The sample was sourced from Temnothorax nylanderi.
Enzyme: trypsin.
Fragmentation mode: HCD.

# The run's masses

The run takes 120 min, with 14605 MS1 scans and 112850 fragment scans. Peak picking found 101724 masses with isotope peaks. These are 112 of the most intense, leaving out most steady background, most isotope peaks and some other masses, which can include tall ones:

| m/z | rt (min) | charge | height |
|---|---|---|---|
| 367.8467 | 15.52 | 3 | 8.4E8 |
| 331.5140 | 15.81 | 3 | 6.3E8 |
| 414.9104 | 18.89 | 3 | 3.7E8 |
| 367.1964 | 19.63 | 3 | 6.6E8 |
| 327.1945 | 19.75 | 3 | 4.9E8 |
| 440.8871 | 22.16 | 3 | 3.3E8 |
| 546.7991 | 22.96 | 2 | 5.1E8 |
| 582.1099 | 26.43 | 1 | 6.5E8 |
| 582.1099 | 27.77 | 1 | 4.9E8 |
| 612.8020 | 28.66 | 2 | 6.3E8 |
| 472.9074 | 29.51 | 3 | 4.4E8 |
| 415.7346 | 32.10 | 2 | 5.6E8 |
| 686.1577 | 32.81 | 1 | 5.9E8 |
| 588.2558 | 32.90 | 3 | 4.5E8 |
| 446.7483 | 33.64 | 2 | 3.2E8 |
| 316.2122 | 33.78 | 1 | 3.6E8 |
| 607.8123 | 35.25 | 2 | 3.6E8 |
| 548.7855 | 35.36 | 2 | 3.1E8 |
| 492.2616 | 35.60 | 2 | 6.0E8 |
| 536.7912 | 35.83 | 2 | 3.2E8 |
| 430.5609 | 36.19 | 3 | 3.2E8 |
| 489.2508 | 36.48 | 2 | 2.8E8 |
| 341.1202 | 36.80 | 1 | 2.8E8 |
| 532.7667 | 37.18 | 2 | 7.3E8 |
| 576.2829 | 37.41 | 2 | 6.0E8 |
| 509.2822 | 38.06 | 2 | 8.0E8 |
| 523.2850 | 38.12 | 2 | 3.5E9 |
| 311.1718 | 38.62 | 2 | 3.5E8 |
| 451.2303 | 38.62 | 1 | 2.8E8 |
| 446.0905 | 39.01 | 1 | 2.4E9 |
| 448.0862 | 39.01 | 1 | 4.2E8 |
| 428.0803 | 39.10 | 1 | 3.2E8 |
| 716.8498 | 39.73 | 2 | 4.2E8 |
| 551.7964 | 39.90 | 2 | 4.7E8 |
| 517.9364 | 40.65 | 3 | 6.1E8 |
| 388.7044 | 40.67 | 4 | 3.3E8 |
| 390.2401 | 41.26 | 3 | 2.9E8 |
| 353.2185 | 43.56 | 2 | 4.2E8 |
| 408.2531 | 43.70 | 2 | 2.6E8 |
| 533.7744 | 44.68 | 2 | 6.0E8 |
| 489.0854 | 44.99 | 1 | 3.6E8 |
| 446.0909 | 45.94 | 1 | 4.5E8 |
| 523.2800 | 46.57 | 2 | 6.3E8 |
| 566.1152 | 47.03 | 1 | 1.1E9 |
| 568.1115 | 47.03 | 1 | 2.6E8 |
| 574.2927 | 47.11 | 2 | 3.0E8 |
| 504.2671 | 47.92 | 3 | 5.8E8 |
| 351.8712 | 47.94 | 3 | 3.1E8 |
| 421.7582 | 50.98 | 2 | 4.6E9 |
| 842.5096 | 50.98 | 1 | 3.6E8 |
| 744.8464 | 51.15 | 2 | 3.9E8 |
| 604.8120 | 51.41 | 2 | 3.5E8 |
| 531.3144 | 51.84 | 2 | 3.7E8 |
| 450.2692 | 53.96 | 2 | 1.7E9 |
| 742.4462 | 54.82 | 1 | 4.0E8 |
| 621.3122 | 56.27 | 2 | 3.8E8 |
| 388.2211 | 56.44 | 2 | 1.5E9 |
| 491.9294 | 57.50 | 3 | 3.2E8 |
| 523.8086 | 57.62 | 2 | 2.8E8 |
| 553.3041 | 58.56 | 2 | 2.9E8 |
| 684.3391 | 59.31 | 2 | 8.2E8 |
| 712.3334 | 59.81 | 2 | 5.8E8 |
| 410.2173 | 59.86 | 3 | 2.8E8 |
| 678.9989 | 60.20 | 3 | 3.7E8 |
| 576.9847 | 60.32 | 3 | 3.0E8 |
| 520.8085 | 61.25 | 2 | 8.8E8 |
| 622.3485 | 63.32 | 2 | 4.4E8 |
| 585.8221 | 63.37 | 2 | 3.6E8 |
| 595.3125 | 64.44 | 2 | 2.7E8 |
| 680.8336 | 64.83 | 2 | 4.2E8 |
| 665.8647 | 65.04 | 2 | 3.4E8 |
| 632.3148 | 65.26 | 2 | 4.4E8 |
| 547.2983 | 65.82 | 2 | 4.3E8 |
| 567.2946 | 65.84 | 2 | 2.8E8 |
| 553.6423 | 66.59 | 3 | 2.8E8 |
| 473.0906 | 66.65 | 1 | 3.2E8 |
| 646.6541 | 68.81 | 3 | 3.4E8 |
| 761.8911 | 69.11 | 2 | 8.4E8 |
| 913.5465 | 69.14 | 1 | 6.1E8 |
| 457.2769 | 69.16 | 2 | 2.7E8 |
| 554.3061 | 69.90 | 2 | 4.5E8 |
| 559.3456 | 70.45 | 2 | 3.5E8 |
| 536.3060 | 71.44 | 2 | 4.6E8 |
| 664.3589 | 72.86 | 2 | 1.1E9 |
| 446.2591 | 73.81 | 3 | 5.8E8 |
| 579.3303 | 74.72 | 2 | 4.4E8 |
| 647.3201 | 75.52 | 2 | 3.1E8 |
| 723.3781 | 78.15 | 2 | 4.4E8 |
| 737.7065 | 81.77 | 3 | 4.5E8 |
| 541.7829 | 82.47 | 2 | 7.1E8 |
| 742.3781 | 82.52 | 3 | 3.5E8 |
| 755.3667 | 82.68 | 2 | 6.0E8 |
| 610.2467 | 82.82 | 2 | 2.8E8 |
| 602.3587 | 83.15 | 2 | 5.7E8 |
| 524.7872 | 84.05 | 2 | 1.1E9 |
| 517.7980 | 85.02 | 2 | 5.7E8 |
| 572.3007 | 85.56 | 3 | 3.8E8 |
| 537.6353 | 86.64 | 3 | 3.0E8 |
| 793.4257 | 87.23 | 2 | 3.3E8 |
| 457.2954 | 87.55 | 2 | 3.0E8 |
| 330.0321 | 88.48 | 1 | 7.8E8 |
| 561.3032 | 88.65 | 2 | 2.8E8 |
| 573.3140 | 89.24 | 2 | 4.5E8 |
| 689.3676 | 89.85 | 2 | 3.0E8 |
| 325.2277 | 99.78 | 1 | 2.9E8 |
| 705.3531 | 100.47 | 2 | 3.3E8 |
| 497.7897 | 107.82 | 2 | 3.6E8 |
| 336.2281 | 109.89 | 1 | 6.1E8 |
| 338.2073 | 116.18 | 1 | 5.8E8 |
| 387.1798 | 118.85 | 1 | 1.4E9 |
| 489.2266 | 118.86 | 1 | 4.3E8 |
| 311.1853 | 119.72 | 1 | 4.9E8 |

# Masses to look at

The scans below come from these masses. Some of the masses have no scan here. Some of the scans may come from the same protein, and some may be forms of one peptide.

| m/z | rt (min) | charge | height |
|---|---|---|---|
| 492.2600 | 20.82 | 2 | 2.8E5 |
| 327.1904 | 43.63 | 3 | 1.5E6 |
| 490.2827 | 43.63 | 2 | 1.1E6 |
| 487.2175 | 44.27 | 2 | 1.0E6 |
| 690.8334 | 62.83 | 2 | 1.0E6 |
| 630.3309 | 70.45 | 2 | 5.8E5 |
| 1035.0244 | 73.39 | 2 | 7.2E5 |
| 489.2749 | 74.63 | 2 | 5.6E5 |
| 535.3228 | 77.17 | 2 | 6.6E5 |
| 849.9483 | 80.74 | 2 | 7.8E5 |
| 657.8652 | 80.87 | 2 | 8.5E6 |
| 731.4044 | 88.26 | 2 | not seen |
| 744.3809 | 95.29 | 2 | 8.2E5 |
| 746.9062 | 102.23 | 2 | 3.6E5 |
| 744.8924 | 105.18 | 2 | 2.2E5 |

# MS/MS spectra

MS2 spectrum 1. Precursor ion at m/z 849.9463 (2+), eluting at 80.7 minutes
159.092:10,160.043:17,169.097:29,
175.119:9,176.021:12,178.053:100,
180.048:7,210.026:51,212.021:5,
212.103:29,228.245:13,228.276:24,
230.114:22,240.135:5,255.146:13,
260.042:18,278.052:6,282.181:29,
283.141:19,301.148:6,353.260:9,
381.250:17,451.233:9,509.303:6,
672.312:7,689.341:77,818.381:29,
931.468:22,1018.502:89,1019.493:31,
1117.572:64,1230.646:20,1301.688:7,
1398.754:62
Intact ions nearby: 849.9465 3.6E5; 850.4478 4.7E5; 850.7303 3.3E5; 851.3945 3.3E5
Matched peaks: 175.119 = y1 +R, 689.341 = y6, 818.381 = y7 +E, 931.468 = y8 +L, 1018.502 = y9 +S, 1117.572 = y10 +V, 1230.646 = y11 +L, 1301.688 = y12 +A, 1398.754 = y13 +P, 230.114 = b3 +AGT, 301.148 = b4 +A, 672.312 = y6-NH3, 212.103 = b3-H2O, 283.141 = b4-H2O, 451.233 = b6-H2O, 169.097 = int AP, 240.135 = int APA, 282.181 = int PAL, 381.250 = int PALV
Candidate: AGTAPALVSLEPGTC(cam)VR
Confidence: firm
Source protein: Gephyrin (DBV15_07919, A0A4S2JP96, Temnothorax longispinosus)

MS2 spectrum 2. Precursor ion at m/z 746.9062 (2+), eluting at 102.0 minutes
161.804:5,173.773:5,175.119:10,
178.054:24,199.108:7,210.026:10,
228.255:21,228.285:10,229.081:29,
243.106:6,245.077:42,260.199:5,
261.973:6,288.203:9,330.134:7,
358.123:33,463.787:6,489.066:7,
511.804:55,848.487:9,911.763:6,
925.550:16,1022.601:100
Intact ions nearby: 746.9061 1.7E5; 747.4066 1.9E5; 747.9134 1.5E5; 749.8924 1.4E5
Matched peaks: 175.119 = y1 +R, 288.203 = y2 +L, 925.550 = y8, 1022.601 = y9 +P, 511.804 = y9(2+), 229.081 = b2 +(ac)-AD, 358.123 = b3 +E, 330.134 = a3, 245.077 = int DE
Candidate: (ac)-ADELPPEQIAVLR
Confidence: firm
Source protein: Troponin C-like isoform X1 (LOC112457490, A0A6J1Q2H4, Temnothorax curvispinosus)

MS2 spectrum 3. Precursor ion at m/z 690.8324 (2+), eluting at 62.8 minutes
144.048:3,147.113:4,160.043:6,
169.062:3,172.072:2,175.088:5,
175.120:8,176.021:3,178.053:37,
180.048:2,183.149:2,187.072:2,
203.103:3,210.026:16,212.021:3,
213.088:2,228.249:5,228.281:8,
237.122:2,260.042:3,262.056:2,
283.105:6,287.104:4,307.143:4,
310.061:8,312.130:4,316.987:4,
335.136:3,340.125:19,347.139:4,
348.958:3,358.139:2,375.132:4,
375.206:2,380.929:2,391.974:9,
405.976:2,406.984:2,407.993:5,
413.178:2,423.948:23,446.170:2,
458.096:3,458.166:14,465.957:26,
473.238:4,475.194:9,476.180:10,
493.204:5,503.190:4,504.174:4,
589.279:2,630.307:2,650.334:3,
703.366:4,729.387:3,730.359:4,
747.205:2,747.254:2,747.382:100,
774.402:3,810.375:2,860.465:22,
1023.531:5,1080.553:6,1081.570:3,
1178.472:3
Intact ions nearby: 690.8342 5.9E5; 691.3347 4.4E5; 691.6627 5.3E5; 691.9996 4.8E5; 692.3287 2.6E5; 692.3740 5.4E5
Matched peaks: 175.120 = y1 +R, 650.334 = y5, 747.382 = y6 +P, 860.465 = y7 +I, 1023.531 = y8 +Y, 1080.553 = y9 +G, 187.072 = b2 +EG, 358.139 = b4 +NG, 730.359 = y6-NH3, 169.062 = b2-H2O, 283.105 = b3-H2O, 340.125 = b4-H2O, 503.190 = b5-H2O, 504.174 = b5-NH3, 335.136 = int NGY
Candidate: EGNGYIPTTC(cam)LR
Confidence: firm
Source protein: Troponin C-like isoform X1 (LOC112457490, A0A6J1Q2H4, Temnothorax curvispinosus)

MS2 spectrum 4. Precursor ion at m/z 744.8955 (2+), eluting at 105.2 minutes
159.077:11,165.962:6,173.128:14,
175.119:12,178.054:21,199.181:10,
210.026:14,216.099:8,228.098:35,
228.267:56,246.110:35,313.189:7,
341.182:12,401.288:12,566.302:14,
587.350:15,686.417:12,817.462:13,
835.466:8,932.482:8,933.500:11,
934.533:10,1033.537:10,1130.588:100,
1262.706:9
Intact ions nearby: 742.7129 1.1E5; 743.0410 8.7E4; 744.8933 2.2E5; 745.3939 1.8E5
Matched peaks: 175.119 = y1 +R, 401.288 = y3 +IL, 587.350 = y5 +AD, 686.417 = y6 +V, 817.462 = y7 +M, 932.482 = y8 +D, 1033.537 = y9 +T, 1130.588 = y10 +P, 159.077 = b2 +TG, 246.110 = b3 +S, 228.098 = b3-H2O, 341.182 = b4-H2O
Candidate: TGSIPTDMVADILR
Confidence: good
Source protein: Troponin C-like isoform X1 (LOC112457490, A0A6J1Q2H4, Temnothorax curvispinosus)

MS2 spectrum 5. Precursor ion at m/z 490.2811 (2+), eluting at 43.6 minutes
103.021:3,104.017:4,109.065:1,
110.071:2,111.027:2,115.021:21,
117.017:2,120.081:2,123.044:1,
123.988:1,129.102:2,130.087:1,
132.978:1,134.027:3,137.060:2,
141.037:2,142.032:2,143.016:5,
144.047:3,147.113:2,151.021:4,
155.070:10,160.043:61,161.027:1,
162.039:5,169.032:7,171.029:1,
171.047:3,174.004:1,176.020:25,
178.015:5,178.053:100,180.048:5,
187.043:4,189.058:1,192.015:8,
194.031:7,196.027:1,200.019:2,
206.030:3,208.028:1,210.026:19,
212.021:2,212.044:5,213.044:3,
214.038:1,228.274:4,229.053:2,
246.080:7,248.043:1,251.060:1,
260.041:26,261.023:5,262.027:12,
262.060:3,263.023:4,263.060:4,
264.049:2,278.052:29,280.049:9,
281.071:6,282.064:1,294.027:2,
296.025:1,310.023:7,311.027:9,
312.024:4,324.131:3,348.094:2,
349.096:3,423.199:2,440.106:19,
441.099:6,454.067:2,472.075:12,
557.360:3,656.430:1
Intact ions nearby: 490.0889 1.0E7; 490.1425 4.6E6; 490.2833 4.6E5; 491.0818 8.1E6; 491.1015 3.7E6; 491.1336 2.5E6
Matched peaks: 147.113 = y1 +K, 557.360 = y5, 656.430 = y6 +V, 324.131 = b3 +GEH, 423.199 = b4 +V, 129.102 = y1-H2O, 130.087 = y1-NH3, 110.071 = imm(H)
Candidate: GEHVPLSIK
Confidence: fair
Source protein: 10 kDa heat shock protein, mitochondrial (LOC112458120, A0A6J1Q556, Temnothorax curvispinosus), if the peptide is right

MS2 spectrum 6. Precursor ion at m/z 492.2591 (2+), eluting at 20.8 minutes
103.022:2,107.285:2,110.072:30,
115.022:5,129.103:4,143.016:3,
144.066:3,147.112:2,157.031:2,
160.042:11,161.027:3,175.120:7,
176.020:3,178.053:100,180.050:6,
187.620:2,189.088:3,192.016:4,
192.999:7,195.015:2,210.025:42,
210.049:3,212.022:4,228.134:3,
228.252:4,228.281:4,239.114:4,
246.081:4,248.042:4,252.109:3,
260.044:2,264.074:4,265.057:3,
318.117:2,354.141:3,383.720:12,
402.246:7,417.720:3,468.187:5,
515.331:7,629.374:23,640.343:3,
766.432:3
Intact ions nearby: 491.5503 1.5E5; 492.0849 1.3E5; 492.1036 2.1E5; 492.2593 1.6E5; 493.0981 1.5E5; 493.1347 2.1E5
Matched peaks: 175.120 = y1 +R, 402.246 = y3 +VQ, 515.331 = y4 +I, 629.374 = y5 +N, 766.432 = y6 +H, 383.720 = y6(2+), 354.141 = b3 +DTH, 468.187 = b4 +N, 189.088 = a2, 110.072 = imm(H)
Candidate: DTHNIVQR with an M+1 precursor
Confidence: firm
Source protein: Gephyrin (DBV15_07919, A0A4S2JP96, Temnothorax longispinosus)

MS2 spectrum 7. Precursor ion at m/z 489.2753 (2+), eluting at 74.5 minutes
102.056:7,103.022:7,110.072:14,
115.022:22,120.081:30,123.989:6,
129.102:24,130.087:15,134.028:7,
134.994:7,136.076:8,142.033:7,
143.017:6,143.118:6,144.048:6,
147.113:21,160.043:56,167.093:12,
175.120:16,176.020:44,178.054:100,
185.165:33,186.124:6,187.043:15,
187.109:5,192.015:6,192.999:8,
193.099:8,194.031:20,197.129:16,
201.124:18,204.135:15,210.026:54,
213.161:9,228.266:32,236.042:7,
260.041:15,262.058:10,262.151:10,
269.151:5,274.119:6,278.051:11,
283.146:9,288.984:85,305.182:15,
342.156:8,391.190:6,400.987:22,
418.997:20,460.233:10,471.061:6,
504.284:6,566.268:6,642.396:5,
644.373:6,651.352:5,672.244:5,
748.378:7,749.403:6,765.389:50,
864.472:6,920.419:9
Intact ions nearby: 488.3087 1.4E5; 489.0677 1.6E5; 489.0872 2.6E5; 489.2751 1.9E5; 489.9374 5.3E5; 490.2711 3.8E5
Matched peaks: 175.120 = y1 +R, 262.151 = y2 +S, 391.190 = y3 +E, 504.284 = y4 +L, 651.352 = y5 +F, 765.389 = y6 +N, 864.472 = y7 +V, 213.161 = b2 +LV, 185.165 = a2, 102.056 = imm(E), 120.081 = imm(F)
Candidate: LVNFLESR
Confidence: firm
Source protein: Gephyrin (DBV15_07919, A0A4S2JP96, Temnothorax longispinosus)

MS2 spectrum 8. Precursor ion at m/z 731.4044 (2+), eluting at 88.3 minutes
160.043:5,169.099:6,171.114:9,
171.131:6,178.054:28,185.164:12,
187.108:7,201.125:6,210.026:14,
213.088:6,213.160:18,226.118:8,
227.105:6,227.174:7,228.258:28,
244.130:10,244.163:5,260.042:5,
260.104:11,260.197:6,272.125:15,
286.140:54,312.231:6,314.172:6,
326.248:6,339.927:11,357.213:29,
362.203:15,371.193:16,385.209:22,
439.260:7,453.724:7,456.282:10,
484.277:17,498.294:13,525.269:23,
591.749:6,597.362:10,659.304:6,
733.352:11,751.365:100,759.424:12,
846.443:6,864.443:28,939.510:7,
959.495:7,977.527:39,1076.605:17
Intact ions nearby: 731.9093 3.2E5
Matched peaks: 362.203 = y4, 525.269 = y5 +Y, 751.365 = y7 +PE, 864.443 = y8 +L, 977.527 = y9 +L, 1076.605 = y10 +V, 171.114 = b2 +IG, 286.140 = b3 +D, 385.209 = b4 +V, 484.277 = b5 +V, 597.362 = b6 +L, 733.352 = y7-H2O, 846.443 = y8-H2O, 357.213 = a4, 456.282 = a5, 185.164 = int VL-CO, 213.160 = int VL, 227.105 = int PE, 227.174 = int LL, 272.125 = int GDV, 312.231 = int VVL, 314.172 = int DVV, 371.193 = int GDVV
Candidate: IGDVVLLPEYGGTK with an M+1 precursor
Confidence: firm
Source protein: 10 kDa heat shock protein, mitochondrial (LOC112458120, A0A6J1Q556, Temnothorax curvispinosus)

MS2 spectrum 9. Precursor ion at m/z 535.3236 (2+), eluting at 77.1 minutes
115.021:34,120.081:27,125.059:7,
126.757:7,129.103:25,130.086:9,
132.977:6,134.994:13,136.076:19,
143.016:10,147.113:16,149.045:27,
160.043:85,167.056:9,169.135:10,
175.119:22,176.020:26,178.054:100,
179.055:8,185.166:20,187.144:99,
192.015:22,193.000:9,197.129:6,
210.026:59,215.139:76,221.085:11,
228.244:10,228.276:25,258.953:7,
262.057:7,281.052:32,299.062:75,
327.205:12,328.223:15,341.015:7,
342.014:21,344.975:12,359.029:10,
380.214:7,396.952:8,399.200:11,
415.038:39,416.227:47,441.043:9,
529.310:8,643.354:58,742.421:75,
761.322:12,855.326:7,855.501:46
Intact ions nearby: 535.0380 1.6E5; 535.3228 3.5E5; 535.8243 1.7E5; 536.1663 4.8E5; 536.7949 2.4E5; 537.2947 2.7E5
Matched peaks: 175.119 = y1 +R, 416.227 = y4 +PGS, 529.310 = y5 +L, 643.354 = y6 +N, 742.421 = y7 +V, 855.501 = y8 +I, 215.139 = b2 +TL, 328.223 = b3 +I, 399.200 = y4-NH3, 197.129 = b2-H2O, 187.144 = a2, 327.205 = int IVN
Candidate: TLIVNLPGSR
Confidence: firm
Source protein: Gephyrin (DBV15_07919, A0A4S2JP96, Temnothorax longispinosus)

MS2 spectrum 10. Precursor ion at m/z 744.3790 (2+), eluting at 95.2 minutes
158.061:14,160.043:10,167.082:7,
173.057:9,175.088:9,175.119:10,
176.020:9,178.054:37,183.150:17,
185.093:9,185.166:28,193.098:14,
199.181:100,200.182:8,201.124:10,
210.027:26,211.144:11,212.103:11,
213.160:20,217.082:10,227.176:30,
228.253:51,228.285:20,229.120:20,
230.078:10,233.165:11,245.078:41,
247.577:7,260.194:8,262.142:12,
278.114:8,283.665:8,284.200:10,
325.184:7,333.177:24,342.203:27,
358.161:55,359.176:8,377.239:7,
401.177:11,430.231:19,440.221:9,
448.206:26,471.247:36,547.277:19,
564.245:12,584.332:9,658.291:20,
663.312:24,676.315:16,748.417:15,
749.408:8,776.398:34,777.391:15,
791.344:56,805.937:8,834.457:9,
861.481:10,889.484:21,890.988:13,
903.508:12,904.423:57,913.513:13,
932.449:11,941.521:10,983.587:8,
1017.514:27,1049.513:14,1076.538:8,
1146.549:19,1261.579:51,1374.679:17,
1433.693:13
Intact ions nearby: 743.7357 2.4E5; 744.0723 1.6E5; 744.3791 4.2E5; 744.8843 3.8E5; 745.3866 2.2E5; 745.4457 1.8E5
Matched peaks: 262.142 = y2 +DK, 333.177 = y3 +A, 448.206 = y4 +D, 547.277 = y5 +V, 676.315 = y6 +E, 791.344 = y7 +D, 904.423 = y8 +I, 1017.514 = y9 +L, 1146.549 = y10 +E, 1261.579 = y11 +D, 1374.679 = y12 +L, 227.176 = b2 +IL, 342.203 = b3 +D, 471.247 = b4 +E, 584.332 = b5 +L, 199.181 = a2, 358.161 = int LDE, 200.182 = a2+i
Candidate: ILDELIDEVDADK
Confidence: firm
Source protein: Troponin C-like isoform X1 (LOC112457490, A0A6J1Q2H4, Temnothorax curvispinosus)

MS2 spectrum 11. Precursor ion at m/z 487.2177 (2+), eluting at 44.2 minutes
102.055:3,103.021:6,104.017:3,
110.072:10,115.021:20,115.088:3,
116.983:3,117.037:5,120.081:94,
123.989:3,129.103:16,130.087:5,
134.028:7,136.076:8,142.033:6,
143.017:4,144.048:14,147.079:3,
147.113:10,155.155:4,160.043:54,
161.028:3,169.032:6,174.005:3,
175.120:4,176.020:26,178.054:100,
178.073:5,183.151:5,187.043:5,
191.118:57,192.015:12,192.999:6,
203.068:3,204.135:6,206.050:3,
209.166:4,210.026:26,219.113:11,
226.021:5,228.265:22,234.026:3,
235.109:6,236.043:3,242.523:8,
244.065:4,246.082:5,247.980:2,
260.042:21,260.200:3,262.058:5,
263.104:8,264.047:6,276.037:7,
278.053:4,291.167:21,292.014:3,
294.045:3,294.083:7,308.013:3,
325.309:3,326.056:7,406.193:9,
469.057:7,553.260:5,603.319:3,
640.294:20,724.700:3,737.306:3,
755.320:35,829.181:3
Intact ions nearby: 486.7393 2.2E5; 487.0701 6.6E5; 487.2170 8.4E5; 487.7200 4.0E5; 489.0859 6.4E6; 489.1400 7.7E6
Matched peaks: 147.113 = y1 +K, 204.135 = y2 +G, 291.167 = y3 +S, 406.193 = y4 +D, 553.260 = y5 +F, 640.294 = y6 +S, 755.320 = y7 +D, 219.113 = b2 +AF, 129.103 = y1-H2O, 130.087 = y1-NH3, 737.306 = y7-H2O, 191.118 = a2, 120.081 = imm(F)
Candidate: AFDSFDSGK
Confidence: firm
Source protein: Troponin C-like isoform X1 (LOC112457490, A0A6J1Q2H4, Temnothorax curvispinosus)

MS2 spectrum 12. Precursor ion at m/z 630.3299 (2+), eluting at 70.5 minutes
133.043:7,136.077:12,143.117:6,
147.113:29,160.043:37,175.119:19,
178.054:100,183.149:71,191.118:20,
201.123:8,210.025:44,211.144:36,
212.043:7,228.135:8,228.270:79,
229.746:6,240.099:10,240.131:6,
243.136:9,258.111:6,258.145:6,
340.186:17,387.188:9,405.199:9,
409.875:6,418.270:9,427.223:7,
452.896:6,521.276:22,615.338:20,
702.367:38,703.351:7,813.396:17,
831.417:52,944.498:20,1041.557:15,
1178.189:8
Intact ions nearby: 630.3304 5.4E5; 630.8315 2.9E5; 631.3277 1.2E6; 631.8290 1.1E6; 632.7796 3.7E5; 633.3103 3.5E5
Matched peaks: 147.113 = y1 +K, 405.199 = y3 +EE, 615.338 = y5 +PI, 702.367 = y6 +S, 831.417 = y7 +E, 944.498 = y8 +I, 1041.557 = y9 +P, 521.276 = y9(2+), 258.145 = y2-H2O, 387.188 = y3-H2O, 813.396 = y7-H2O, 191.118 = a2, 340.186 = int PIE, 427.223 = int PIES
Candidate: FAPIESPIEEK
Confidence: firm
Source protein: Gephyrin (DBV15_07919, A0A4S2JP96, Temnothorax longispinosus)

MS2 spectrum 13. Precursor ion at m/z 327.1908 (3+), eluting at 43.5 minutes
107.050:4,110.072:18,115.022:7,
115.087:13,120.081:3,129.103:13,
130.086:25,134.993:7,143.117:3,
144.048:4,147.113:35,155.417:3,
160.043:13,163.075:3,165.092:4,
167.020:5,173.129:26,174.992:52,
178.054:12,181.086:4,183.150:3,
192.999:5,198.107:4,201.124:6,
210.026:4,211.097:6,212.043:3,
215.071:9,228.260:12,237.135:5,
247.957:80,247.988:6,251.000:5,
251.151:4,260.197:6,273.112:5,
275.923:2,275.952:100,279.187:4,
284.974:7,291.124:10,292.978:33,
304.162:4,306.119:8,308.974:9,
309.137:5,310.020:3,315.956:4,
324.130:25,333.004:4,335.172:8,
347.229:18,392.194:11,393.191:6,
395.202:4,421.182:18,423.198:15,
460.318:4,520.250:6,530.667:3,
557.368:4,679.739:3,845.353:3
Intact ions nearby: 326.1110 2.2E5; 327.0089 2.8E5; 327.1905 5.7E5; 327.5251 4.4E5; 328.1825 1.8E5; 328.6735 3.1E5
Matched peaks: 147.113 = y1 +K, 260.197 = y2 +I, 347.229 = y3 +S, 460.318 = y4 +L, 557.368 = y5 +P, 279.187 = y5(2+), 324.130 = b3 +GEH, 423.198 = b4 +V, 520.250 = b5 +P, 129.103 = y1-H2O, 130.086 = y1-NH3, 306.119 = b3-H2O, 395.202 = a4, 110.072 = imm(H)
Candidate: GEHVPLSIK
Confidence: firm
Source protein: 10 kDa heat shock protein, mitochondrial (LOC112458120, A0A6J1Q556, Temnothorax curvispinosus)

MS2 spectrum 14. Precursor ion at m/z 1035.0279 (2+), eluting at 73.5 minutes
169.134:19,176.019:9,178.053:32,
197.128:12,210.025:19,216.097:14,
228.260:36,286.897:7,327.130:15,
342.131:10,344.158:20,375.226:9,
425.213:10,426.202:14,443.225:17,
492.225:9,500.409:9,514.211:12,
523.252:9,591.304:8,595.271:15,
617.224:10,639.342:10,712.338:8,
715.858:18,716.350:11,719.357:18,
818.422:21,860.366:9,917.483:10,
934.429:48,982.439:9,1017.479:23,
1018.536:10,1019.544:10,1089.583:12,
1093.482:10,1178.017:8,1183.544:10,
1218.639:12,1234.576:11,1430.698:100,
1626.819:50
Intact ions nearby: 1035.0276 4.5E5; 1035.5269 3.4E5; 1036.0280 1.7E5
Matched peaks: 492.225 = y4, 591.304 = y5 +V, 719.357 = y6 +Q, 818.422 = y7 +V, 917.483 = y8 +V, 1018.536 = y9 +T, 1089.583 = y10 +A, 1218.639 = y11 +E, 1430.698 = y13 +PD, 715.858 = y13(2+), 1626.819 = y15 +PV, 443.225 = b5, 639.342 = b7 +PV, 425.213 = b5-H2O, 426.202 = b5-NH3, 523.252 = b6-NH3, 1234.576 = b13-NH3, 169.134 = int PV-CO, 197.128 = int PV, 216.097 = int NT, 342.131 = int PDE, 344.158 = int NTGA, 514.211 = int PDEAT, 1019.544 = y9+i
Candidate: VNTGAPVPDEATVVQVEDTK
Confidence: firm
Source protein: Gephyrin (DBV15_07919, A0A4S2JP96, Temnothorax longispinosus)

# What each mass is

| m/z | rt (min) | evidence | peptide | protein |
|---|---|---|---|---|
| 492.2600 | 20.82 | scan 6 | DTHNIVQR with an M+1 precursor | Gephyrin (A0A4S2JP96) |
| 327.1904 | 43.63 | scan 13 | GEHVPLSIK | 10 kDa heat shock protein, mitochondrial (A0A6J1Q556) |
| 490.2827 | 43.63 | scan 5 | GEHVPLSIK (uncertain) | 10 kDa heat shock protein, mitochondrial (A0A6J1Q556), if the peptide is right |
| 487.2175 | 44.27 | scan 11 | AFDSFDSGK | Troponin C-like isoform X1 (A0A6J1Q2H4) |
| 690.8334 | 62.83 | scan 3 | EGNGYIPTTC(cam)LR | Troponin C-like isoform X1 (A0A6J1Q2H4) |
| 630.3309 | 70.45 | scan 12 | FAPIESPIEEK | Gephyrin (A0A4S2JP96) |
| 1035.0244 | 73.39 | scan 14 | VNTGAPVPDEATVVQVEDTK | Gephyrin (A0A4S2JP96) |
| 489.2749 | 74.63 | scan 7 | LVNFLESR | Gephyrin (A0A4S2JP96) |
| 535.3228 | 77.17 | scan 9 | TLIVNLPGSR | Gephyrin (A0A4S2JP96) |
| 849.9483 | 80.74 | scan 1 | AGTAPALVSLEPGTC(cam)VR | Gephyrin (A0A4S2JP96) |
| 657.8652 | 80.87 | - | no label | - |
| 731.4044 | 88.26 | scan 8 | IGDVVLLPEYGGTK with an M+1 precursor | 10 kDa heat shock protein, mitochondrial (A0A6J1Q556) |
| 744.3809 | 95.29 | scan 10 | ILDELIDEVDADK | Troponin C-like isoform X1 (A0A6J1Q2H4) |
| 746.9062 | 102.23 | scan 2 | (ac)-ADELPPEQIAVLR | Troponin C-like isoform X1 (A0A6J1Q2H4) |
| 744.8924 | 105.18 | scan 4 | TGSIPTDMVADILR | Troponin C-like isoform X1 (A0A6J1Q2H4) |

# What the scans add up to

- Scans 1, 6, 7, 9, 12 and 14: 6 peptides of Gephyrin (DBV15_07919, A0A4S2JP96, Temnothorax longispinosus). These scans cover residues 828-837, 867-874, 975-1011, 1491-1498 and 1714-1724 of its 1887 residues.
- Scans 2, 3, 4, 10 and 11: 5 peptides of Troponin C-like isoform X1 (LOC112457490, A0A6J1Q2H4, Temnothorax curvispinosus). These scans cover residues 9-21, 23-45, 55-67 and 106-117 of its 159 residues.
- Scans 8 and 13: 2 peptides of 10 kDa heat shock protein, mitochondrial (LOC112458120, A0A6J1Q556, Temnothorax curvispinosus). These scans cover residues 146-168 of its 191 residues. Scan 5 may belong here too.